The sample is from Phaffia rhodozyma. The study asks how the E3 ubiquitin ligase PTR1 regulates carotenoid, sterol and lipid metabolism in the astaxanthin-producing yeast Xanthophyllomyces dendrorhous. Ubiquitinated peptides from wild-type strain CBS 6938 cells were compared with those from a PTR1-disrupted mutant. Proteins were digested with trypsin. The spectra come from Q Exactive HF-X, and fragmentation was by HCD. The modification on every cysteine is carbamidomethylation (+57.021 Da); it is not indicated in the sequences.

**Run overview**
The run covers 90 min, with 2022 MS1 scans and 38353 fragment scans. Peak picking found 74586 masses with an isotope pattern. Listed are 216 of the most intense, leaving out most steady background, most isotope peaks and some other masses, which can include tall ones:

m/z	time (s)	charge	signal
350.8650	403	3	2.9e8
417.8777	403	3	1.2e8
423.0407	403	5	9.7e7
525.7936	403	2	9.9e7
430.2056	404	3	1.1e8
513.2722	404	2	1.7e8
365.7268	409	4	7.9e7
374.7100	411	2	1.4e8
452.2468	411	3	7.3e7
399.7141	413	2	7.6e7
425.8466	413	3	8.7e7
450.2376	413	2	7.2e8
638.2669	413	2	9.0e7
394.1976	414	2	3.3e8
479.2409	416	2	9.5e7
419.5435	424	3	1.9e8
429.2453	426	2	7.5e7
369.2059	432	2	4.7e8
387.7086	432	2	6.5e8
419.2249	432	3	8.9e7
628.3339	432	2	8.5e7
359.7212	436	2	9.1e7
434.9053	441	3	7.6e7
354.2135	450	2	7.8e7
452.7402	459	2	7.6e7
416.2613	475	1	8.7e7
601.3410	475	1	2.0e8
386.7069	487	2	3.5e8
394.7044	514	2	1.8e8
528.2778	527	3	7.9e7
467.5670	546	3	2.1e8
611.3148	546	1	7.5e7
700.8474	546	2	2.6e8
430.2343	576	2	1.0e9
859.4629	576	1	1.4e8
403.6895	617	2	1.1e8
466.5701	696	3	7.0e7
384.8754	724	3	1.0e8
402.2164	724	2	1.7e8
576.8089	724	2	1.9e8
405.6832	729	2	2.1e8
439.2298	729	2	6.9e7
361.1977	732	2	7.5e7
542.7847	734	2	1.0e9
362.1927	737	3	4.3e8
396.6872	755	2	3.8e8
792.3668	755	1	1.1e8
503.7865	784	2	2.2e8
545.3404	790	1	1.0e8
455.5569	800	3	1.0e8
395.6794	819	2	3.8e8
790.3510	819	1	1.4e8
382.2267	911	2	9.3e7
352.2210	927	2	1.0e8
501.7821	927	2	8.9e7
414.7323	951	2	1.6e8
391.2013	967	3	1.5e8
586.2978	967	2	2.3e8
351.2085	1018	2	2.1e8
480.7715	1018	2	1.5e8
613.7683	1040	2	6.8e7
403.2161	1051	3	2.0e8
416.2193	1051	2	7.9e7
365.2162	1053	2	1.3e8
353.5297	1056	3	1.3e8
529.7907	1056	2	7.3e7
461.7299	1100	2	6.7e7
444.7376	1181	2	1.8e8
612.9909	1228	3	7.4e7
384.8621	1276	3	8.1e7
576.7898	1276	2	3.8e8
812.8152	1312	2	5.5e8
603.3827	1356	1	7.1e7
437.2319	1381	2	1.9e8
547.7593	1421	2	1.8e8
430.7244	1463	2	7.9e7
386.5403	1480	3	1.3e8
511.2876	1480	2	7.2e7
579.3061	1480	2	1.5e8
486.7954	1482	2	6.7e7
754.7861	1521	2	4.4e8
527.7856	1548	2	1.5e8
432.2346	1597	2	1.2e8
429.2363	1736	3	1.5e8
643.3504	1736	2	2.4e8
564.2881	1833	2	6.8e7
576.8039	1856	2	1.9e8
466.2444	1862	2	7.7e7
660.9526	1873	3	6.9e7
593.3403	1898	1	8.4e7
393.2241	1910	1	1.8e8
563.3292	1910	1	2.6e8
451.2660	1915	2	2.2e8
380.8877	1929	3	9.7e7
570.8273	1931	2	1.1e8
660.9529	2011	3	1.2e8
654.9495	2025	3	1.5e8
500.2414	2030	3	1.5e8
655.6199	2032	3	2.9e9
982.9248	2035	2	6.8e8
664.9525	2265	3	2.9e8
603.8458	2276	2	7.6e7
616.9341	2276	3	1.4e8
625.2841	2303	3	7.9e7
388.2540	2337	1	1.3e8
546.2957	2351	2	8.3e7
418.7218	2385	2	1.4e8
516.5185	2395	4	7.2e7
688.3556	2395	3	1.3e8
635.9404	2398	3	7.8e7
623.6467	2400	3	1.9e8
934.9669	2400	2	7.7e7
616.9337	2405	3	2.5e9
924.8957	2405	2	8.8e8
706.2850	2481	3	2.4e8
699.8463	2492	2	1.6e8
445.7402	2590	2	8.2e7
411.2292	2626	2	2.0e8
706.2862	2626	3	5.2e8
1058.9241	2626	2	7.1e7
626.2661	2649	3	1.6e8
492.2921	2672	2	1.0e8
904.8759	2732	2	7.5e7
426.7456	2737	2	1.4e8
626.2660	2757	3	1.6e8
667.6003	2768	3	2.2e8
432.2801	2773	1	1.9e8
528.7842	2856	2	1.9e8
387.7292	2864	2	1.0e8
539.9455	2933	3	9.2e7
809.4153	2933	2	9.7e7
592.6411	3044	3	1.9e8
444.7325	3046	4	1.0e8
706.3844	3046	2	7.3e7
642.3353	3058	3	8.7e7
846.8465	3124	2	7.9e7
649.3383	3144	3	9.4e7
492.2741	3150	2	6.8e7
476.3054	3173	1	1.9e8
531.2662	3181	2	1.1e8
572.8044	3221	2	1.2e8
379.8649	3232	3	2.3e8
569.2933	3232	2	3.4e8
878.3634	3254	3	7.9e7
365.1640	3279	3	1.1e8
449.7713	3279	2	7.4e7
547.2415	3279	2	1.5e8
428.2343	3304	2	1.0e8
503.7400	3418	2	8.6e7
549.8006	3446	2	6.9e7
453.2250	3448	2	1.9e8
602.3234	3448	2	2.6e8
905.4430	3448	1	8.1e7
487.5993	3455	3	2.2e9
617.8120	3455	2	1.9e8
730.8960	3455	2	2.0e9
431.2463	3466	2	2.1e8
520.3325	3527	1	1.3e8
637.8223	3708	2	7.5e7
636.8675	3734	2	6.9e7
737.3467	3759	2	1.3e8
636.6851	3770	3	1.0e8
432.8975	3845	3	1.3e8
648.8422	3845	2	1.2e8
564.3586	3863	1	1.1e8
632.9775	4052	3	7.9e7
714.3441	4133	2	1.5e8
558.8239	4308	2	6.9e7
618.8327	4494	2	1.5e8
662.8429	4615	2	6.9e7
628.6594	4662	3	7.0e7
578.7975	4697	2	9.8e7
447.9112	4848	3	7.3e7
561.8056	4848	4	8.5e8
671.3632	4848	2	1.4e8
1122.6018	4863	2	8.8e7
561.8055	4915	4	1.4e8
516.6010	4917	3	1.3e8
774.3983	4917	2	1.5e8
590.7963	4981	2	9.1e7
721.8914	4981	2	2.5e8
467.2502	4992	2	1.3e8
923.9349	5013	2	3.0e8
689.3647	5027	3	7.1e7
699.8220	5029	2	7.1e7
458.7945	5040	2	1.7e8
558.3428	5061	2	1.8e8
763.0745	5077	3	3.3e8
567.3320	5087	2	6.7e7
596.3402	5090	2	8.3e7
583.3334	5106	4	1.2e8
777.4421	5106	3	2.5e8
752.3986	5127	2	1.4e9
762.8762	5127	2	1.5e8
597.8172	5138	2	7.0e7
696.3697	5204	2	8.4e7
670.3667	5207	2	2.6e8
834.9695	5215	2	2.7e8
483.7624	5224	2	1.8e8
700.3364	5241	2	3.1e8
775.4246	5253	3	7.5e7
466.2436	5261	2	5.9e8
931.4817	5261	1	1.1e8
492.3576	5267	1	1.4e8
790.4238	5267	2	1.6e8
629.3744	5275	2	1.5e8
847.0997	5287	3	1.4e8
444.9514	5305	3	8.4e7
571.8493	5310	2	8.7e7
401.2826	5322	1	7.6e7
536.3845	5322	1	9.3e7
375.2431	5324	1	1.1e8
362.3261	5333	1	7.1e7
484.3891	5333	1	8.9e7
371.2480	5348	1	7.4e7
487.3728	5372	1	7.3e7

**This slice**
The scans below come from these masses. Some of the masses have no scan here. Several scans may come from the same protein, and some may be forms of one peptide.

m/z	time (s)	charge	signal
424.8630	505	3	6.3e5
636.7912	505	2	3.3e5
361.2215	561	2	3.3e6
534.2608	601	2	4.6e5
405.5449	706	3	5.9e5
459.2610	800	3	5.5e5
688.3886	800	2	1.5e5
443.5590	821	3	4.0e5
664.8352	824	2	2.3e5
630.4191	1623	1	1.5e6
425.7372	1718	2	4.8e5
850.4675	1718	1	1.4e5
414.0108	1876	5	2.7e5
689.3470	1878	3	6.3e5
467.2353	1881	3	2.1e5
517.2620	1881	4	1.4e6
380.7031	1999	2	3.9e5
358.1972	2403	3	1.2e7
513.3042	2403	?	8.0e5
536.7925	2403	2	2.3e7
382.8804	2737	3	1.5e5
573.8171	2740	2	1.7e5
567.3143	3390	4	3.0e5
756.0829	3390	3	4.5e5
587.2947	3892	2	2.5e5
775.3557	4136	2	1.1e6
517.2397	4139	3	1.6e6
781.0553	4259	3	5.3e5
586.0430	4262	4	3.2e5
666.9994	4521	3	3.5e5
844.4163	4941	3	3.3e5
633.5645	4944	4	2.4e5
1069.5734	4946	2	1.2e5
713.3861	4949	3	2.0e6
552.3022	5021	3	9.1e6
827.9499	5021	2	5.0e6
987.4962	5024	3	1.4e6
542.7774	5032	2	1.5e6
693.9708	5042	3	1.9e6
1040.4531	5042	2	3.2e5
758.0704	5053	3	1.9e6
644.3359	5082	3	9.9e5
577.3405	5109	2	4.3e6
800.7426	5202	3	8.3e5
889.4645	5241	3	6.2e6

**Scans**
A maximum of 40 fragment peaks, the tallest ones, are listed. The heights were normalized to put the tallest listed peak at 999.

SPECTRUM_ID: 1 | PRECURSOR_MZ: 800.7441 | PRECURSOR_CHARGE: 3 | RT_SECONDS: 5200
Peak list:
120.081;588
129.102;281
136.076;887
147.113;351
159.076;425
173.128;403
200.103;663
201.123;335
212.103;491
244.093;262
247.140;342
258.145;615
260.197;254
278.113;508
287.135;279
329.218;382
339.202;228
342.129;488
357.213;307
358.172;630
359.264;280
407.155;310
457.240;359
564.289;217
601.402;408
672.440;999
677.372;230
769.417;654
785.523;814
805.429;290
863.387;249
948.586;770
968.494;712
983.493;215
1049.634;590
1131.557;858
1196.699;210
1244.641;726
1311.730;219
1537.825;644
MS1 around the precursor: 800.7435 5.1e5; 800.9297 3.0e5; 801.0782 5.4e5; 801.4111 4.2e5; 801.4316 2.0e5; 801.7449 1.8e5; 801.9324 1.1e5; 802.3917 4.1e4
First choice: ASAQVYNEPEDFTYIAK[GG]VLK 99%
Annotated peaks: 120.081 (imm. F), 129.102 (y1-H2O), 136.076 (imm. Y), 147.113 (y1), 159.076 (b2), 200.103 (int(AQ)), 212.103 (b3-H2O), 244.093 (int(NE)), 260.197 (y2), 278.113 (int(YN)), 287.135 (int(SAQ)), 342.129 (int(PED)), 358.172 (b4), 359.264 (y3), 407.155 (int(YNE)), 457.240 (b5), 601.402 (y4), 672.440 (y5), 769.417 (y12 2+), 785.523 (y6), 863.387 (b8), 948.586 (y7), 1049.634 (y8), 1196.699 (y9), 1311.730 (y10), 1537.825 (y12)

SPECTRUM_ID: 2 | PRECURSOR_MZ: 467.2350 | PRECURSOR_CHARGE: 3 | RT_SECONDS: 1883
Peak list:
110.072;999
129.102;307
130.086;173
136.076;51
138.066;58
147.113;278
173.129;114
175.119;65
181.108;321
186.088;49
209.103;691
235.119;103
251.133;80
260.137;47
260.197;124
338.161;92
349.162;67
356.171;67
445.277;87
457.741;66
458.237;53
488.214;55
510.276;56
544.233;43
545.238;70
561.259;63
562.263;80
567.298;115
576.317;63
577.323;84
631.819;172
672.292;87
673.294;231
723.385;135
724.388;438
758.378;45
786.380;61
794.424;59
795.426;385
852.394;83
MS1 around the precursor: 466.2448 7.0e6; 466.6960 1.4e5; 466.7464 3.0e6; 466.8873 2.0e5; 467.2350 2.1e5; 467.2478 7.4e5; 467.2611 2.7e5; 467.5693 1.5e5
First choice: HENPMYRPSLR 75%
Annotated peaks: 110.072 (imm. H), 136.076 (imm. Y), 175.119 (y1), 510.276 (y8 2+), 567.298 (y9 2+), 631.819 (y10 2+)
Probably co-isolated: HAFMGQLK/2 at m/z 466.24, with 147.113 (y1), 209.103 (b2), 260.197 (y2), 356.171 (b3), 445.277 (y4), 544.233 (b5), 576.317 (y5), 672.292 (b6), 723.385 (y6), 794.424 (y7)

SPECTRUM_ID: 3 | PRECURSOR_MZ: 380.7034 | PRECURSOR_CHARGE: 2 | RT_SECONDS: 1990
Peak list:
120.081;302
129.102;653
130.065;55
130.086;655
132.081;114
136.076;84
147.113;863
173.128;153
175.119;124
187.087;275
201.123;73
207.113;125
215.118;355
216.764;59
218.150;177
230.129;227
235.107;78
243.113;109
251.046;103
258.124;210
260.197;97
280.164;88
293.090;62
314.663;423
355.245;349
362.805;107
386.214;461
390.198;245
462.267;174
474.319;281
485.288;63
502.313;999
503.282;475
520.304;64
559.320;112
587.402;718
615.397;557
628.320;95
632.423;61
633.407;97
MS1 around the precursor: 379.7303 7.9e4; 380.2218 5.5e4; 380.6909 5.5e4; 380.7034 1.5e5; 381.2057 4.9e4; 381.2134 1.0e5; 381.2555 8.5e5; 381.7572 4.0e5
First choice: AWLGGEK 90%
Annotated peaks: 129.102 (y1-H2O), 130.086 (y1-NH3), 147.113 (y1), 187.087 (y4-NH3 2+), 230.129 (a2), 258.124 (b2), 390.198 (y4), 503.282 (y5)

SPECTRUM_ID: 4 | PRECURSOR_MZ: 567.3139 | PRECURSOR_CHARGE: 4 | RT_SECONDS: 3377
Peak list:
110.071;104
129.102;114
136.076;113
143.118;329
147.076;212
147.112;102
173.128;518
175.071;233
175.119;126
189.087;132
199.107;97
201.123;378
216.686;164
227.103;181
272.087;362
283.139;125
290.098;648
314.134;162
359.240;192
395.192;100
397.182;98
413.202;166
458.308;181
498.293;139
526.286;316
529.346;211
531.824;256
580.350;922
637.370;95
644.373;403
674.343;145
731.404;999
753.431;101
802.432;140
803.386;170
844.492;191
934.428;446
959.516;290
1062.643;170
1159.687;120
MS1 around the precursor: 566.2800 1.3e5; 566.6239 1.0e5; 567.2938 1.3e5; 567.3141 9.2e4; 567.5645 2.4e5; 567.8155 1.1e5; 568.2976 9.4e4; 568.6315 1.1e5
First choice: PESVLPANNANPPVLGHGIK[GG]K 90%
Annotated peaks: 110.071 (imm. H), 129.102 (y1-H2O), 147.112 (y1), 199.107 (a2), 227.103 (b2), 283.139 (int(PAN)), 314.134 (b3), 395.192 (b4-H2O), 397.182 (int(PANN)), 413.202 (b4), 498.293 (a5), 526.286 (b5), 531.824 (y9 2+), 580.350 (y10 2+), 637.370 (y11 2+), 753.431 (y6), 1062.643 (y9), 1159.687 (y10)

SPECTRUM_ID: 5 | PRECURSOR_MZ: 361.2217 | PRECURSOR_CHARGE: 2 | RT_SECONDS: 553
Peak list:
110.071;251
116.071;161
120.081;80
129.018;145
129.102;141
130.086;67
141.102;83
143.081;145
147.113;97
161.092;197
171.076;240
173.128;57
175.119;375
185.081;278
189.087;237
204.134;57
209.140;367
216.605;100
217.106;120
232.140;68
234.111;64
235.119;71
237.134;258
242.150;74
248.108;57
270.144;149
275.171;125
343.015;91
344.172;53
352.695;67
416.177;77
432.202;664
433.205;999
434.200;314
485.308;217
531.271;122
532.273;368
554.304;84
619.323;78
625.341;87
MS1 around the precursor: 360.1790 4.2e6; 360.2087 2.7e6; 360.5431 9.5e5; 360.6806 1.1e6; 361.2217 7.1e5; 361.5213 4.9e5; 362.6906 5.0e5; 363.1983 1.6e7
First choice: HVPIAGK 98%
Annotated peaks: 110.071 (imm. H), 129.102 (y1-H2O), 130.086 (y1-NH3), 147.113 (y1), 204.134 (y2), 209.140 (a2), 237.134 (b2), 275.171 (y3), 485.308 (y5)

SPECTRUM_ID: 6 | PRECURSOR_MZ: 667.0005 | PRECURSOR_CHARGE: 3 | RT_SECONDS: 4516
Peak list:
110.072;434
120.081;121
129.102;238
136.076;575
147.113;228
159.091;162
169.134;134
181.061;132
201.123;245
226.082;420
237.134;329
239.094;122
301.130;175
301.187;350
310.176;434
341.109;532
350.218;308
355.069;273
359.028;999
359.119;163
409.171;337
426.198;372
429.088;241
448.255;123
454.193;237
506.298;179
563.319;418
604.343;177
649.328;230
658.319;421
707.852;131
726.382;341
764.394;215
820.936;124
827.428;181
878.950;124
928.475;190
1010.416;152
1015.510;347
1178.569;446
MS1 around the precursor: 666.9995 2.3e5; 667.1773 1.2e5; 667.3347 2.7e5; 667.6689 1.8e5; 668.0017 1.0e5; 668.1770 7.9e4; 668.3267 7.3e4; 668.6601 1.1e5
First choice: ENDIIVHYSTTYGPVYK 99%
Annotated peaks: 110.072 (imm. H), 129.102 (y1-H2O), 136.076 (imm. Y), 147.113 (y1), 226.082 (b2-H2O), 237.134 (int(VH)), 301.130 (int(HY)), 310.176 (y2), 341.109 (b3-H2O), 350.218 (int(IVH)), 359.119 (b3), 454.193 (b4-H2O), 506.298 (y4), 563.319 (y5), 658.319 (y11 2+), 707.852 (y12 2+), 726.382 (y6), 764.394 (y13 2+), 820.936 (y14 2+), 827.428 (y7), 928.475 (y8), 1015.510 (y9), 1178.569 (y10)

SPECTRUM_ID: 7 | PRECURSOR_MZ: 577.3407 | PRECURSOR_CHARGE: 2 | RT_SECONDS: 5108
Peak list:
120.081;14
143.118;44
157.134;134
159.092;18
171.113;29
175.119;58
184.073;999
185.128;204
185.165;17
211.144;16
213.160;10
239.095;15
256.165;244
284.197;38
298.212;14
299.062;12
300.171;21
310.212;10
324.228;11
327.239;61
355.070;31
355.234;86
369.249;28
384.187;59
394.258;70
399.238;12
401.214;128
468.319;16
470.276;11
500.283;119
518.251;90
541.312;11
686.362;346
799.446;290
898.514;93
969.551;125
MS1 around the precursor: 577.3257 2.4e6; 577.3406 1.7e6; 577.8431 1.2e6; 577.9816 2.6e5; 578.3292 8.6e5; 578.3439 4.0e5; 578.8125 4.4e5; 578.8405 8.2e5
First choice: ALAVLWVPER 99%
Annotated peaks: 143.118 (int(AV-CO)), 157.134 (a2), 159.092 (imm. W), 171.113 (int(AV)), 175.119 (y1), 185.128 (b2), 185.165 (int(VL-CO)), 213.160 (int(VL)), 256.165 (b3), 284.197 (int(LAV)), 300.171 (int(LW)), 327.239 (a4), 355.234 (b4), 384.187 (y3-NH3), 399.238 (int(VLW)), 401.214 (y3), 468.319 (b5), 470.276 (int(AVLW)), 500.283 (y4), 686.362 (y5), 799.446 (y6), 898.514 (y7), 969.551 (y8)

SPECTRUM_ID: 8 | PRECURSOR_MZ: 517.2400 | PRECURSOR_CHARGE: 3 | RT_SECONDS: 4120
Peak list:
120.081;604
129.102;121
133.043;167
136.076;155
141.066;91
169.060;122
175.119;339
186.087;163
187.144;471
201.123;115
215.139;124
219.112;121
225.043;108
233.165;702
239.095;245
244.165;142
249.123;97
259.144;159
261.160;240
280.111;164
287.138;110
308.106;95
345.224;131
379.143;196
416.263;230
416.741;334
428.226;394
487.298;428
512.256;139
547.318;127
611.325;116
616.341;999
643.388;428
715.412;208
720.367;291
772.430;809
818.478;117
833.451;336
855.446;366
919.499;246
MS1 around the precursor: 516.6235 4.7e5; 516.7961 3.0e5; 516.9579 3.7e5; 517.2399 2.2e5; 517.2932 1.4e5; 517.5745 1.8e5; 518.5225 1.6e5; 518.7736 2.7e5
First choice: ANCFAMPFVHNNK 90%
Annotated peaks: 120.081 (imm. F), 129.102 (y1-H2O), 133.043 (imm. C(cam)), 169.060 (b2-NH3), 186.087 (b2), 379.143 (int(CFA)), 428.226 (y7 2+), 512.256 (y4), 611.325 (y5), 855.446 (y7)

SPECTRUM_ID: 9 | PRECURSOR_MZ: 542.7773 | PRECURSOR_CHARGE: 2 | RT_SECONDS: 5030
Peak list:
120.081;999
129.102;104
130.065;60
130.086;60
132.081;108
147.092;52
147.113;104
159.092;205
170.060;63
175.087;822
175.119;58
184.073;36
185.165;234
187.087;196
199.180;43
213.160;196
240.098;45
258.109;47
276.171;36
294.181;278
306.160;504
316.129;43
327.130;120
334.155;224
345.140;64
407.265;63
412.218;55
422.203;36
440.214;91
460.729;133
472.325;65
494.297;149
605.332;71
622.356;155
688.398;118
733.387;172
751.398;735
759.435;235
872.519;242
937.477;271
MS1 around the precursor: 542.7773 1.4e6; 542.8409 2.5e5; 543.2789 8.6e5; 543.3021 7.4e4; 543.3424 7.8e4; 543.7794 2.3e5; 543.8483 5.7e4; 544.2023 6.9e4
First choice: FWEQSIFK 99%
Annotated peaks: 120.081 (imm. F), 129.102 (y1-H2O), 130.086 (y1-NH3), 147.113 (y1), 159.092 (imm. W), 240.098 (int(EQ-H2O)), 258.109 (int(EQ)), 276.171 (y2-H2O), 294.181 (y2), 306.160 (a2), 316.129 (int(WE)), 327.130 (int(EQS-H2O)), 334.155 (b2), 345.140 (int(EQS)), 407.265 (y3), 460.729 (y7-NH3 2+), 494.297 (y4), 605.332 (y5-NH3), 622.356 (y5), 733.387 (y6-H2O), 751.398 (y6), 937.477 (y7)
Probably co-isolated: VLIATDLLAR/2 at m/z 542.84, with 175.119 (y1), 213.160 (b2), 472.325 (y4), 688.398 (y6), 759.435 (y7), 872.519 (y8)

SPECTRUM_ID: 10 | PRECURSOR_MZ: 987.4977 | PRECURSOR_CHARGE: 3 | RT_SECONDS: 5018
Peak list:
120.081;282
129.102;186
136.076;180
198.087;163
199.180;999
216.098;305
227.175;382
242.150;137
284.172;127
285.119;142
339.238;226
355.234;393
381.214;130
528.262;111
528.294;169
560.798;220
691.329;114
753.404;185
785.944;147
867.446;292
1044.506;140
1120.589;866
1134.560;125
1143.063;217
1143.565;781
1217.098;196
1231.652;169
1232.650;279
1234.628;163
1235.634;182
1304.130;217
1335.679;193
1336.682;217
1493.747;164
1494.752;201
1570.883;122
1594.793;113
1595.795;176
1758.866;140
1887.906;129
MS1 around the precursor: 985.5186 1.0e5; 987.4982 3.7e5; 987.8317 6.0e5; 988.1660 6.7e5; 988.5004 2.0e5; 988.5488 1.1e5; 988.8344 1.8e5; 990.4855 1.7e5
First choice: LIQSSFPTSIEYTSATNPGVNGPAPFHK 90%
Annotated peaks: 120.081 (imm. F), 129.102 (y1-H2O), 136.076 (imm. Y), 198.087 (int(QS-H2O)), 199.180 (a2), 216.098 (int(QS)), 227.175 (b2), 242.150 (int(IQ)), 284.172 (y2), 355.234 (b3), 528.262 (int(PTSIE)), 528.294 (y4), 560.798 (y11 2+), 691.329 (int(PTSIEY)), 753.404 (y7), 867.446 (y8), 1120.589 (y11), 1134.560 (y22-NH3 2+), 1143.063 (y22 2+), 1234.628 (y12), 1235.634 (y12 13C), 1335.679 (y13), 1336.682 (y13 13C), 1493.747 (y15), 1494.752 (y15 13C), 1594.793 (y16), 1595.795 (y16 13C)

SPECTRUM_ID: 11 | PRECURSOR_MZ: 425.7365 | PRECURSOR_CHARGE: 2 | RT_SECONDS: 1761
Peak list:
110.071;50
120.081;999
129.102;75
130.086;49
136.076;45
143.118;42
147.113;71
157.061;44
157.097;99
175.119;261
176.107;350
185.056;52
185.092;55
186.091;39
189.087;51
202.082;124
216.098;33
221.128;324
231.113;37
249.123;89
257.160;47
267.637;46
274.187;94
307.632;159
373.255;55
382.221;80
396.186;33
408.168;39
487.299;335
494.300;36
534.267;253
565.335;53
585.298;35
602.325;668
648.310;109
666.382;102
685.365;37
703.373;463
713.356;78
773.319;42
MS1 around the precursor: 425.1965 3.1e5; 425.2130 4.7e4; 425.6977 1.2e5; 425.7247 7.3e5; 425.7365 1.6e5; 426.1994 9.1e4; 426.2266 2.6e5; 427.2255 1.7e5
First choice: SPTAYAIK 90%
Annotated peaks: 129.102 (y1-H2O), 130.086 (y1-NH3), 136.076 (imm. Y), 147.113 (y1), 157.097 (a2), 185.092 (b2), 382.221 (y7 2+), 494.300 (y4), 565.335 (y5), 666.382 (y6)

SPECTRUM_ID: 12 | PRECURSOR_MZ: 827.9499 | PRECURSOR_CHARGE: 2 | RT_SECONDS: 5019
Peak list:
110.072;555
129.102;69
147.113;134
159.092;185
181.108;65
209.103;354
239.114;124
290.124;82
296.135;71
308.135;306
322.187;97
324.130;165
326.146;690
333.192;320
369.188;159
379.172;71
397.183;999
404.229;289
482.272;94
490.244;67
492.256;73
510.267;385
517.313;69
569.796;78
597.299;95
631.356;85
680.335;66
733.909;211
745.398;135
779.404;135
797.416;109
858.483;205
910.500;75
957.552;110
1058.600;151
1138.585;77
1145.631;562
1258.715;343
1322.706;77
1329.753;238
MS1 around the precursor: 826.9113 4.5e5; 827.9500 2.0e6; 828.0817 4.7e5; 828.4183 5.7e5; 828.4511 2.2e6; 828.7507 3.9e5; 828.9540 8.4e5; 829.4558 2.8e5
First choice: TSHAISTVLNNIAWK 99%
Annotated peaks: 110.072 (imm. H), 129.102 (y1-H2O), 147.113 (y1), 159.092 (imm. W), 181.108 (int(HA-CO)), 209.103 (int(HA)), 296.135 (int(SHA)), 308.135 (b3-H2O), 322.187 (int(HAI)), 326.146 (b3), 333.192 (y2), 369.188 (a4), 379.172 (b4-H2O), 397.183 (b4), 404.229 (y3), 482.272 (a5), 492.256 (b5-H2O), 510.267 (b5), 517.313 (y4), 569.796 (b11 2+), 597.299 (b6), 631.356 (y5), 680.335 (b7-H2O), 733.909 (y13 2+), 745.398 (y6), 779.404 (b8-H2O), 797.416 (b8), 858.483 (y7), 910.500 (b9), 957.552 (y8), 1058.600 (y9), 1138.585 (b11), 1145.631 (y10), 1258.715 (y11), 1322.706 (b13), 1329.753 (y12)

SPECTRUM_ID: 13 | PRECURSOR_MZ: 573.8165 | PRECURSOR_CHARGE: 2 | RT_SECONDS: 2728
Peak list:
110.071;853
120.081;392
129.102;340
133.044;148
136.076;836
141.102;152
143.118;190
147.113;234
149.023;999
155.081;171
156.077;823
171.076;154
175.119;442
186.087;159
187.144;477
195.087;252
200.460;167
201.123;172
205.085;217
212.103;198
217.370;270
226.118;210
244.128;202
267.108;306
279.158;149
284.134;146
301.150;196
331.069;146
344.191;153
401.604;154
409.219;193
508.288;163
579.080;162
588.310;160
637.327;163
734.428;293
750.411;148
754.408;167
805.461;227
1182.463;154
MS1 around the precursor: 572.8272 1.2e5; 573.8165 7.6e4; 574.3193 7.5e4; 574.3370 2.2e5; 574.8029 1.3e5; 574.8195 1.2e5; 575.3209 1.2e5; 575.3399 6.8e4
First choice: TLGHVELIQH 99%
Annotated peaks: 110.071 (imm. H), 156.077 (y1), 187.144 (a2), 267.108 (y2-NH3), 284.134 (y2), 409.219 (b4), 508.288 (b5), 637.327 (b6), 750.411 (b7)

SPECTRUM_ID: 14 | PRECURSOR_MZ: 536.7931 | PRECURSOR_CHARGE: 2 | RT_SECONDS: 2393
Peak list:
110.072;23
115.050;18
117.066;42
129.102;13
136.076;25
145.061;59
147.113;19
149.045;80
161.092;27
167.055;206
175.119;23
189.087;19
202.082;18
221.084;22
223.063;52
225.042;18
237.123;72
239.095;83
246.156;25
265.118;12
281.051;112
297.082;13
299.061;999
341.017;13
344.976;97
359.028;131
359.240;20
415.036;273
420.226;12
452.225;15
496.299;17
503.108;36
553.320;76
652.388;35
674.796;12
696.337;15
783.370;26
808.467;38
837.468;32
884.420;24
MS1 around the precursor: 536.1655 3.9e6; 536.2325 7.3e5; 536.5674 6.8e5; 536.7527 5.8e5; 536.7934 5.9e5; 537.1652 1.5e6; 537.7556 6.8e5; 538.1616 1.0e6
First choice: TYSLHNPIK 90%
Annotated peaks: 110.072 (imm. H), 129.102 (y1-H2O), 136.076 (imm. Y), 147.113 (y1), 237.123 (a2), 265.118 (b2), 808.467 (y7)
Probably co-isolated: TSTSFEAAMK/2 at m/z 536.75, with 189.087 (b2), 420.226 (y4), 696.337 (y6), 783.370 (y7), 884.420 (y8)

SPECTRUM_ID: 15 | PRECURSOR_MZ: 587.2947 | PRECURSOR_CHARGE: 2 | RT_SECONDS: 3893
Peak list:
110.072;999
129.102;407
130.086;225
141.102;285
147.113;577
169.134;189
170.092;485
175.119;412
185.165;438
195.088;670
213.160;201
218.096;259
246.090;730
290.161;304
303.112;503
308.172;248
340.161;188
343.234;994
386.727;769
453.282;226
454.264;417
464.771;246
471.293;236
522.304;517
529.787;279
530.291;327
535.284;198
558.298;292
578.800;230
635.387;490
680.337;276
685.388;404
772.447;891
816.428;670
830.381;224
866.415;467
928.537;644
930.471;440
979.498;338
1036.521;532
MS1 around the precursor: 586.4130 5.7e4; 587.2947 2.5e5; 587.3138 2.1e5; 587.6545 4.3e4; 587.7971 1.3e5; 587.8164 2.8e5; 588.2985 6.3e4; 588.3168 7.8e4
First choice: HGLWAFGTER 99%
Annotated peaks: 110.072 (imm. H), 175.119 (y1), 195.088 (b2), 290.161 (b3-H2O), 308.172 (b3), 680.337 (y6), 866.415 (y7), 979.498 (y8), 1036.521 (y9)

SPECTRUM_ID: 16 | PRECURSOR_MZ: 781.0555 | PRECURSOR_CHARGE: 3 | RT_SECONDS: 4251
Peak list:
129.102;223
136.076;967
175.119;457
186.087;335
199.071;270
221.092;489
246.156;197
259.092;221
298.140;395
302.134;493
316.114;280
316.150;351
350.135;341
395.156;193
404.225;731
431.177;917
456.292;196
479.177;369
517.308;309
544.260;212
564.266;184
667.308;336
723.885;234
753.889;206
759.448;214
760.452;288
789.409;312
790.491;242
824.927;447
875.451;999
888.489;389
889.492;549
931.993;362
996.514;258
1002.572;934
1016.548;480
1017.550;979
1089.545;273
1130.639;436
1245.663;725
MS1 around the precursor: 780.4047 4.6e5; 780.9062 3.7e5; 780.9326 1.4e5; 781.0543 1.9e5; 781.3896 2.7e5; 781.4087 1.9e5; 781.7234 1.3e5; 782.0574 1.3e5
First choice: YGEEITAACESKPDLFLK[GG]R 99%
Annotated peaks: 136.076 (imm. Y), 175.119 (y1), 221.092 (b2), 259.092 (int(EE)), 316.114 (int(GEE)), 350.135 (b3), 479.177 (b4), 753.889 (y11 2+), 789.409 (y12 2+), 790.491 (y5), 824.927 (y13 2+), 875.451 (y14 2+), 888.489 (y6-NH3), 931.993 (y15 2+), 996.514 (y16 2+), 1002.572 (y7), 1089.545 (y18 2+)

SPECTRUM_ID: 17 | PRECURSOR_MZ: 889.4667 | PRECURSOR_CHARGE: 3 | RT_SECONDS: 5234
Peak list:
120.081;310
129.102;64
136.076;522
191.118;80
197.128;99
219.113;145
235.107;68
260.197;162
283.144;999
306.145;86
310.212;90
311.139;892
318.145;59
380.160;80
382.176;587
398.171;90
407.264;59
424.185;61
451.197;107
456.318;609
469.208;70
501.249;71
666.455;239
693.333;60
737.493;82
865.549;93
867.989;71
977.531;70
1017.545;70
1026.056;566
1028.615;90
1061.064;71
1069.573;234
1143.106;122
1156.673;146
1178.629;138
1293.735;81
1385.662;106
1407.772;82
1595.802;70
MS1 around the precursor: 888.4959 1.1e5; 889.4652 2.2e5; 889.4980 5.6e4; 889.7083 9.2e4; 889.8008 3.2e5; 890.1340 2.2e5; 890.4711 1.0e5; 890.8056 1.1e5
First choice: YFAFSPGYVNLNHGAYGAAPLPVLK 99%
Annotated peaks: 120.081 (imm. F), 129.102 (y1-H2O), 136.076 (imm. Y), 191.118 (int(FA-CO)), 197.128 (int(PV)), 219.113 (int(FA)), 235.107 (int(FS)), 260.197 (y2), 283.144 (a2), 306.145 (int(AFS)), 310.212 (int(LPV)), 311.139 (b2), 318.145 (int(PGY)), 382.176 (b3), 407.264 (int(PLPV)), 456.318 (y4), 666.455 (y6), 737.493 (y7), 865.549 (y9), 977.531 (y19 2+), 1017.545 (y20-NH3 2+), 1026.056 (y20 2+), 1028.615 (y10), 1061.064 (y21-NH3 2+), 1069.573 (y21 2+), 1143.106 (y22 2+), 1156.673 (y12), 1178.629 (y23 2+), 1293.735 (y13), 1407.772 (y14)

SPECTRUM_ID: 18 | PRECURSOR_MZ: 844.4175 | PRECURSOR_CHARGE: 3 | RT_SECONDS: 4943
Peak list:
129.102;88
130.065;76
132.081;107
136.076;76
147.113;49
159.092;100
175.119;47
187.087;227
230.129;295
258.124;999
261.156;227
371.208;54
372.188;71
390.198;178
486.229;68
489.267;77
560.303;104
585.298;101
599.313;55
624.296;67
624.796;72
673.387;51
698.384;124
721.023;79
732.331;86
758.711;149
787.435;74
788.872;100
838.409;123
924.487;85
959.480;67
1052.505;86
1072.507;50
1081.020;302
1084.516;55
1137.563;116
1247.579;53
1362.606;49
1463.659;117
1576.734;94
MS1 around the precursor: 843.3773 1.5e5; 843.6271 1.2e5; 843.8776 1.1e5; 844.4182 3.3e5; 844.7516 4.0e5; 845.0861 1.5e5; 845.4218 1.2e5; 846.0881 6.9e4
First choice: AWLGGEK[GG]VITDYCHNLAVEGGK 99%
Annotated peaks: 129.102 (y1-H2O), 136.076 (imm. Y), 147.113 (y1), 159.092 (imm. W), 187.087 (y4-NH3 2+), 230.129 (a2), 258.124 (b2), 261.156 (y3), 371.208 (b3), 372.188 (y4-H2O), 390.198 (y4), 486.229 (int(GGEK[GG])), 489.267 (y5), 560.303 (y6), 624.296 (y11 2+), 624.796 (y11 2+ 13C), 673.387 (y7), 732.331 (y13 2+), 758.711 (y20 3+), 787.435 (y8), 788.872 (y14 2+), 838.409 (y15 2+), 924.487 (y9), 959.480 (y16 2+), 1052.505 (y18 2+), 1072.507 (y19-NH3 2+), 1081.020 (y19 2+), 1084.516 (y10), 1137.563 (y20 2+), 1247.579 (y11), 1362.606 (y12), 1463.659 (y13), 1576.734 (y14)

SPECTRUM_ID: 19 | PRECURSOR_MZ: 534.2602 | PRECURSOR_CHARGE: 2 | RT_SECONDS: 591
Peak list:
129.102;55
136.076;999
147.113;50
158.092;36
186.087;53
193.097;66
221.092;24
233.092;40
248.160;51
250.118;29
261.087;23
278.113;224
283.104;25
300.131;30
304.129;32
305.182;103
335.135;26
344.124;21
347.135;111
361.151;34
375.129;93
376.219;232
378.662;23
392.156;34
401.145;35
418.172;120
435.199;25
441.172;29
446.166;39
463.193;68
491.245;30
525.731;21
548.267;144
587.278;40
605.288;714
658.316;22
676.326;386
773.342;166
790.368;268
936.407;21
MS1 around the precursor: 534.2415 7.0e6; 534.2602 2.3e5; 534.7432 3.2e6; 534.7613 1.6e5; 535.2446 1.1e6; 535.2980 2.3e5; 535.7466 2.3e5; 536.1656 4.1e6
First choice: no peptide assigned
Part of the spectrum fits: GGYNAGGDAGTK/2 at m/z 534.24, with 147.113 (y1), 248.160 (y2), 278.113 (b3), 305.182 (y3), 376.219 (y4), 392.156 (b4), 463.193 (b5), 491.245 (y5), 548.267 (y6), 605.288 (y7), 676.326 (y8), 790.368 (y9)

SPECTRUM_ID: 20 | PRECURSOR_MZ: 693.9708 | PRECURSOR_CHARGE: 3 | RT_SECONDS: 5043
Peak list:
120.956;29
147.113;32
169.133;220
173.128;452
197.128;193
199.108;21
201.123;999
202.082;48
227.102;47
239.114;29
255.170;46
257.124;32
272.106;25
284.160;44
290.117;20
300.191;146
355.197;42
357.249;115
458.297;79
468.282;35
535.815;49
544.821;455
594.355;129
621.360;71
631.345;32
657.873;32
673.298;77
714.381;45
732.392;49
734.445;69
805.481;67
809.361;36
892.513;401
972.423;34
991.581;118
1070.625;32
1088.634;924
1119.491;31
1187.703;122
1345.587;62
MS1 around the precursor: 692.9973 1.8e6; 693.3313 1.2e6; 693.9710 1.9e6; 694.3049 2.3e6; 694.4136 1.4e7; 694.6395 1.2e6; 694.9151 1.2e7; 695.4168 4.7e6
First choice: GGSMMASLPEFYTYCHTK 90%
Annotated peaks: 147.113 (y1), 202.082 (b3), 673.298 (y10 2+), 809.361 (y6), 972.423 (y7), 1119.491 (y8), 1345.587 (y10)

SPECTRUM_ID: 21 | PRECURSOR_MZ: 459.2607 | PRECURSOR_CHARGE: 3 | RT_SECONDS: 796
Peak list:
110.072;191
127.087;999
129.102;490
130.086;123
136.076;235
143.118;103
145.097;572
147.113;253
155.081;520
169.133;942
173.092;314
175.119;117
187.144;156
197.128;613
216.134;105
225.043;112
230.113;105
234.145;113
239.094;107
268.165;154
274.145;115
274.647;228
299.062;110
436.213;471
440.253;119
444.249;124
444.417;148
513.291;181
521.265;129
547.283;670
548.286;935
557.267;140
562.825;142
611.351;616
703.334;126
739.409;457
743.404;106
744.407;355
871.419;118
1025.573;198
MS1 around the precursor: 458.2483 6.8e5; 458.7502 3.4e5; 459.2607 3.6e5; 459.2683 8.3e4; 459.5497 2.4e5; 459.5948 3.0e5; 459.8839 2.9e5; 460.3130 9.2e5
First choice: GPPVASKPSHLASK 90%
Annotated peaks: 110.072 (imm. H), 127.087 (a2), 129.102 (y1-H2O), 130.086 (y1-NH3), 147.113 (y1), 155.081 (b2), 216.134 (y2-H2O), 234.145 (y2), 268.165 (int(PVA)), 440.253 (y13 3+), 513.291 (y10 2+), 562.825 (y11 2+), 611.351 (y12 2+), 739.409 (y7), 1025.573 (y10)

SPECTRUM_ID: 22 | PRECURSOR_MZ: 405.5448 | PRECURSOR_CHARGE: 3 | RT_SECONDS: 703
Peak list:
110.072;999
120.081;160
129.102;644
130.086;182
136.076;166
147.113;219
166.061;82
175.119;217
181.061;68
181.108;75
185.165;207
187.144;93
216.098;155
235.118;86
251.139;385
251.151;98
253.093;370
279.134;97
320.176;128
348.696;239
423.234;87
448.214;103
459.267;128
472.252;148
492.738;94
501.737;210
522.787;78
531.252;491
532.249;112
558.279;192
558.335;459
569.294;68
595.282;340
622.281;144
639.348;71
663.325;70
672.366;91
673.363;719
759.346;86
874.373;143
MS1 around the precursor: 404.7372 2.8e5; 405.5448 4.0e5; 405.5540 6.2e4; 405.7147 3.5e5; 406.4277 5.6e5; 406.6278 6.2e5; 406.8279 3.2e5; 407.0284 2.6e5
First choice: VLKDHCDSLK 99%
Annotated peaks: 110.072 (imm. H), 129.102 (y1-H2O), 130.086 (y1-NH3), 147.113 (y1), 185.165 (a2), 501.737 (y8 2+), 558.279 (y9 2+), 622.281 (y5), 759.346 (y6), 874.373 (y7)

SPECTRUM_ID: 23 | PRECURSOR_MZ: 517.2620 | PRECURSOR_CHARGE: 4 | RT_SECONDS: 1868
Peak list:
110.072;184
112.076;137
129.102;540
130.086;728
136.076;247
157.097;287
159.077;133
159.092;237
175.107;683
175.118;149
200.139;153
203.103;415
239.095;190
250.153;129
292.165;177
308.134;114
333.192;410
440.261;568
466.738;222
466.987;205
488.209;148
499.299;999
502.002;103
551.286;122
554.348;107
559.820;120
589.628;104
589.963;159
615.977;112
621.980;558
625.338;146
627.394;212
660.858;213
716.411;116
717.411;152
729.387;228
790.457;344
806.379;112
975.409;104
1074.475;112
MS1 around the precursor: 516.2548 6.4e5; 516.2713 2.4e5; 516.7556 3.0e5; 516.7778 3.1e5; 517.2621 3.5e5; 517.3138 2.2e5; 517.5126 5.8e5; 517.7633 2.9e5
First choice: TTPDGHHAMATGVYKPQVR 99%
Annotated peaks: 110.072 (imm. H), 129.102 (int(GV-CO)), 136.076 (imm. Y), 157.097 (int(GV)), 159.077 (int(TG)), 175.107 (a2), 175.118 (y1), 203.103 (b2), 250.153 (y4 2+), 292.165 (int(YK)), 466.738 (y17 4+), 466.987 (y17 4+ 13C), 499.299 (y4), 551.286 (y15 3+), 559.820 (y10 2+), 589.628 (y16 3+), 589.963 (y16 3+ 13C), 621.980 (y17 3+), 625.338 (y11 2+), 627.394 (y5), 660.858 (y12 2+), 729.387 (y13 2+), 790.457 (y6)

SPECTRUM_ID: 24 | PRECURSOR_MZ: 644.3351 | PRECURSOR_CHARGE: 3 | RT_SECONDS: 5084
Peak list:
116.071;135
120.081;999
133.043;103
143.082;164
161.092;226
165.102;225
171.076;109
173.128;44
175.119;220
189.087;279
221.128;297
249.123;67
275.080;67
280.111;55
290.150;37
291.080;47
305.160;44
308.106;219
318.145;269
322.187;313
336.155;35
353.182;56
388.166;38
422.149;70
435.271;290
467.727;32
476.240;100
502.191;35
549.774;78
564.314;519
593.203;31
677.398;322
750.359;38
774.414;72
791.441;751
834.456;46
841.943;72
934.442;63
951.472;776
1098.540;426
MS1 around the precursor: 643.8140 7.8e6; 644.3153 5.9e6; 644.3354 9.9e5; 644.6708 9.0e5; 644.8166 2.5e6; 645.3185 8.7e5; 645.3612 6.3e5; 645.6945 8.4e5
First choice: not identified

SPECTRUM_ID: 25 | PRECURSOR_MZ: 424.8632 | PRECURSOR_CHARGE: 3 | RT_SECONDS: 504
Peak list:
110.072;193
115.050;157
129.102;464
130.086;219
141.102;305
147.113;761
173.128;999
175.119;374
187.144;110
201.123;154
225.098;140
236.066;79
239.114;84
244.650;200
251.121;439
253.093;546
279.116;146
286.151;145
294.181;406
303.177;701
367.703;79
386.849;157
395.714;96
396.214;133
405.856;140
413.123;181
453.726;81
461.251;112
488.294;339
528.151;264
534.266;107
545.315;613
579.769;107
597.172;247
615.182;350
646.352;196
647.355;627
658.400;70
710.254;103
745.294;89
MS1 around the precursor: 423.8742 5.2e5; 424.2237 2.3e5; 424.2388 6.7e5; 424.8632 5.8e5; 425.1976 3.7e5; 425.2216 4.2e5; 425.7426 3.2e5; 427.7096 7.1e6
First choice: DHCDSLK[GG]QR 99%
Annotated peaks: 110.072 (imm. H), 175.119 (y1), 225.098 (a2), 253.093 (b2), 286.151 (y2-NH3), 303.177 (y2), 413.123 (b3), 528.151 (b4), 545.315 (y3), 597.172 (b5-H2O), 615.182 (b5), 658.400 (y4), 710.254 (b6-H2O)

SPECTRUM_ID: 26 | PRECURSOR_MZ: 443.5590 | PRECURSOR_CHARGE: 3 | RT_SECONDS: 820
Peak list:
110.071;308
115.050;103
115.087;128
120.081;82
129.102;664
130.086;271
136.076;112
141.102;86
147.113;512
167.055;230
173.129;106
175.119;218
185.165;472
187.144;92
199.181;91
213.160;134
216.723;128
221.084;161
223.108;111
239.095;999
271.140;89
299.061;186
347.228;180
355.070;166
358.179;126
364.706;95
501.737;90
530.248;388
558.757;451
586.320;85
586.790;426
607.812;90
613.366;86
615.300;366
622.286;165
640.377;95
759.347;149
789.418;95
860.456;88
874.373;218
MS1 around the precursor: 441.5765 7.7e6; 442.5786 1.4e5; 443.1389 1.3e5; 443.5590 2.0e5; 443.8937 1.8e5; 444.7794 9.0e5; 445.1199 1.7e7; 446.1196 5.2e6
Against scan 22, the neutral mass is about 114.04 Da heavier. Shared peaks include that scan's y1, y5, y6 and y7. Shifted by that mass, divided by the ion's charge: that scan's y8 2+ to 558.757, y9 2+ to 615.300.
First choice: VLK[GG]DHCDSLK 99%
Annotated peaks: 110.071 (imm. H), 129.102 (y1-H2O), 130.086 (y1-NH3), 147.113 (y1), 185.165 (a2), 213.160 (b2), 347.228 (y3), 558.757 (y8 2+), 615.300 (y9 2+), 622.286 (y5), 759.347 (y6), 874.373 (y7)

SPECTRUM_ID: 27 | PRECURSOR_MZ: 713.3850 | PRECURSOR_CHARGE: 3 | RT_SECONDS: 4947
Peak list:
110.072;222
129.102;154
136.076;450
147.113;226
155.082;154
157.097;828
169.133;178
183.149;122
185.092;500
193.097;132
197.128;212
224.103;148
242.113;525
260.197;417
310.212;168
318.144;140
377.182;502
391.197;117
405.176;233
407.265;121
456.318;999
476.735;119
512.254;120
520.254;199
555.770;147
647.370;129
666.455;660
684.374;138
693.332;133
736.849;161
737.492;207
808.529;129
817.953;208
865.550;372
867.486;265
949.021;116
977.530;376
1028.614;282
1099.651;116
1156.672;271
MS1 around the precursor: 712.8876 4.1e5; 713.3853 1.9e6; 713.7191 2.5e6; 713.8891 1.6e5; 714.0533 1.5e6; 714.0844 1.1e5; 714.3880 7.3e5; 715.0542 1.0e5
Compared with scan 17, this peptide measures about 528.25 Da lighter. Shared peaks include scan 17's y2, y4, y6, y7, y9, y10, y12 and y19 2+.
First choice: SPGYVNLNHGAYGAAPLPVLK 99%
Annotated peaks: 110.072 (imm. H), 129.102 (y1-H2O), 136.076 (imm. Y), 147.113 (y1), 155.082 (int(PG)), 157.097 (a2), 169.133 (int(PV-CO)), 185.092 (b2), 197.128 (int(PV)), 224.103 (b3-H2O), 242.113 (b3), 260.197 (y2), 310.212 (int(LPV)), 318.144 (int(PGY)), 377.182 (a4), 405.176 (b4), 407.265 (int(PLPV)), 456.318 (y4), 520.254 (b10 2+), 555.770 (b11 2+), 647.370 (y13 2+), 666.455 (y6), 684.374 (y20 3+), 736.849 (b15 2+), 737.492 (y7), 808.529 (y8), 817.953 (y16 2+), 865.550 (y9), 867.486 (y17 2+), 949.021 (y18 2+), 977.530 (y19 2+), 1028.614 (y10), 1099.651 (y11), 1156.672 (y12)

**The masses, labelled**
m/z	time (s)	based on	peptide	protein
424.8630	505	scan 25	DHCDSLK[GG]QR	Cysteine desulfurase NFS1 (A0A0F7SU51)
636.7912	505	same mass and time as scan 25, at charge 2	DHCDSLK[GG]QR	Cysteine desulfurase NFS1 (A0A0F7SU51)
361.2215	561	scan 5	HVPIAGK	Actin-related protein 3 (A0A0F7SR50)
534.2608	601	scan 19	not assigned	-
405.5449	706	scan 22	VLKDHCDSLK	Cysteine desulfurase NFS1 (A0A0F7SU51)
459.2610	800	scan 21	GPPVASKPSHLASK	Actin-related protein 3 (A0A0F7SR50)
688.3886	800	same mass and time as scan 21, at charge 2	GPPVASKPSHLASK	Actin-related protein 3 (A0A0F7SR50)
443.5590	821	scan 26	VLK[GG]DHCDSLK	Cysteine desulfurase NFS1 (A0A0F7SU51)
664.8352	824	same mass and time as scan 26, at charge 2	VLK[GG]DHCDSLK	Cysteine desulfurase NFS1 (A0A0F7SU51)
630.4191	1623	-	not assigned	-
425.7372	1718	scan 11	SPTAYAIK	WD40 repeat protein (A0A0F7SHD7)
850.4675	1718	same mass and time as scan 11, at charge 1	SPTAYAIK	WD40 repeat protein (A0A0F7SHD7)
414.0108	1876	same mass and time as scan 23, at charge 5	TTPDGHHAMATGVYKPQVR	WD40 repeat protein (A0A0F7SHD7)
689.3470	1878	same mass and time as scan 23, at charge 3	TTPDGHHAMATGVYKPQVR	WD40 repeat protein (A0A0F7SHD7)
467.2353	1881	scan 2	HENPMYRPSLR (uncertain)	WD40 repeat protein (A0A0F7SHD7), if the peptide is right
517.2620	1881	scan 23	TTPDGHHAMATGVYKPQVR	WD40 repeat protein (A0A0F7SHD7)
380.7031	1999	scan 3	AWLGGEK	Cysteine desulfurase NFS1 (A0A0F7SU51)
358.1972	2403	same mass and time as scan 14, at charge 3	TYSLHNPIK	Actin-related protein 3 (A0A0F7SR50)
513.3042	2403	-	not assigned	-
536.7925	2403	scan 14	TYSLHNPIK	Actin-related protein 3 (A0A0F7SR50)
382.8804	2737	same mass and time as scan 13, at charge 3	TLGHVELIQH	WD40 repeat protein (A0A0F7SHD7)
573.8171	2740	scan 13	TLGHVELIQH	WD40 repeat protein (A0A0F7SHD7)
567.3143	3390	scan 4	PESVLPANNANPPVLGHGIK[GG]K	Cysteine desulfurase NFS1 (A0A0F7SU51)
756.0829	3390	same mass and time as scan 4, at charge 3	PESVLPANNANPPVLGHGIK[GG]K	Cysteine desulfurase NFS1 (A0A0F7SU51)
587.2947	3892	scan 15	HGLWAFGTER	WD40 repeat protein (A0A0F7SHD7)
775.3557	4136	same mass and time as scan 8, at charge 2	ANCFAMPFVHNNK	Cysteine desulfurase NFS1 (A0A0F7SU51)
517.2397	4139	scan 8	ANCFAMPFVHNNK	Cysteine desulfurase NFS1 (A0A0F7SU51)
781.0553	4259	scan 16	YGEEITAACESKPDLFLK[GG]R	Cysteine desulfurase NFS1 (A0A0F7SU51)
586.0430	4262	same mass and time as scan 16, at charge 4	YGEEITAACESKPDLFLK[GG]R	Cysteine desulfurase NFS1 (A0A0F7SU51)
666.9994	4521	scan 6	ENDIIVHYSTTYGPVYK	Cysteine desulfurase NFS1 (A0A0F7SU51)
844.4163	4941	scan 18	AWLGGEK[GG]VITDYCHNLAVEGGK	Cysteine desulfurase NFS1 (A0A0F7SU51)
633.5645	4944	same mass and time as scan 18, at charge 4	AWLGGEK[GG]VITDYCHNLAVEGGK	Cysteine desulfurase NFS1 (A0A0F7SU51)
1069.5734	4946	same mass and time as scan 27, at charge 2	SPGYVNLNHGAYGAAPLPVLK	Cysteine desulfurase NFS1 (A0A0F7SU51)
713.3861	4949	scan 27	SPGYVNLNHGAYGAAPLPVLK	Cysteine desulfurase NFS1 (A0A0F7SU51)
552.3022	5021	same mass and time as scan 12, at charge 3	TSHAISTVLNNIAWK	Cysteine desulfurase NFS1 (A0A0F7SU51)
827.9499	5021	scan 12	TSHAISTVLNNIAWK	Cysteine desulfurase NFS1 (A0A0F7SU51)
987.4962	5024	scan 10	LIQSSFPTSIEYTSATNPGVNGPAPFHK	Cysteine desulfurase NFS1 (A0A0F7SU51)
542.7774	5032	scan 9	FWEQSIFK	Actin-related protein 3 (A0A0F7SR50)
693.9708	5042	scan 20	GGSMMASLPEFYTYCHTK	Actin-related protein 3 (A0A0F7SR50)
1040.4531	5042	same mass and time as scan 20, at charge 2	GGSMMASLPEFYTYCHTK	Actin-related protein 3 (A0A0F7SR50)
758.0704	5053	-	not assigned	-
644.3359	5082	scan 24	not assigned	-
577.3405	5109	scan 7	ALAVLWVPER	Cysteine desulfurase NFS1 (A0A0F7SU51)
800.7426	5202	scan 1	ASAQVYNEPEDFTYIAK[GG]VLK	Cysteine desulfurase NFS1 (A0A0F7SU51)
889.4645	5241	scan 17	YFAFSPGYVNLNHGAYGAAPLPVLK	Cysteine desulfurase NFS1 (A0A0F7SU51)

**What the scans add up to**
- Scans 1, 3, 4, 6, 7, 8, 10, 12, 16, 17, 18, 22, 25, 26 and 27: 14 peptides of Cysteine desulfurase NFS1 (A0A0F7SU51, Phaffia rhodozyma). These scans cover residues 183-247, 277-308, 426-435, 439-466, 490-511, 568-580 and 585-613 of its 618 residues.
- Scans 5, 9, 14, 20 and 21: 5 peptides of Actin-related protein 3 (A0A0F7SR50, Phaffia rhodozyma). These scans cover residues 48-61, 81-89, 102-109, 201-207 and 391-408 of its 429 residues.
- Scans 11, 13, 15 and 23: 4 peptides of WD40 repeat protein (A0A0F7SHD7, Phaffia rhodozyma). These scans cover residues 43-52, 64-82, 194-203 and 280-287 of its 776 residues. Scan 2 may belong here too.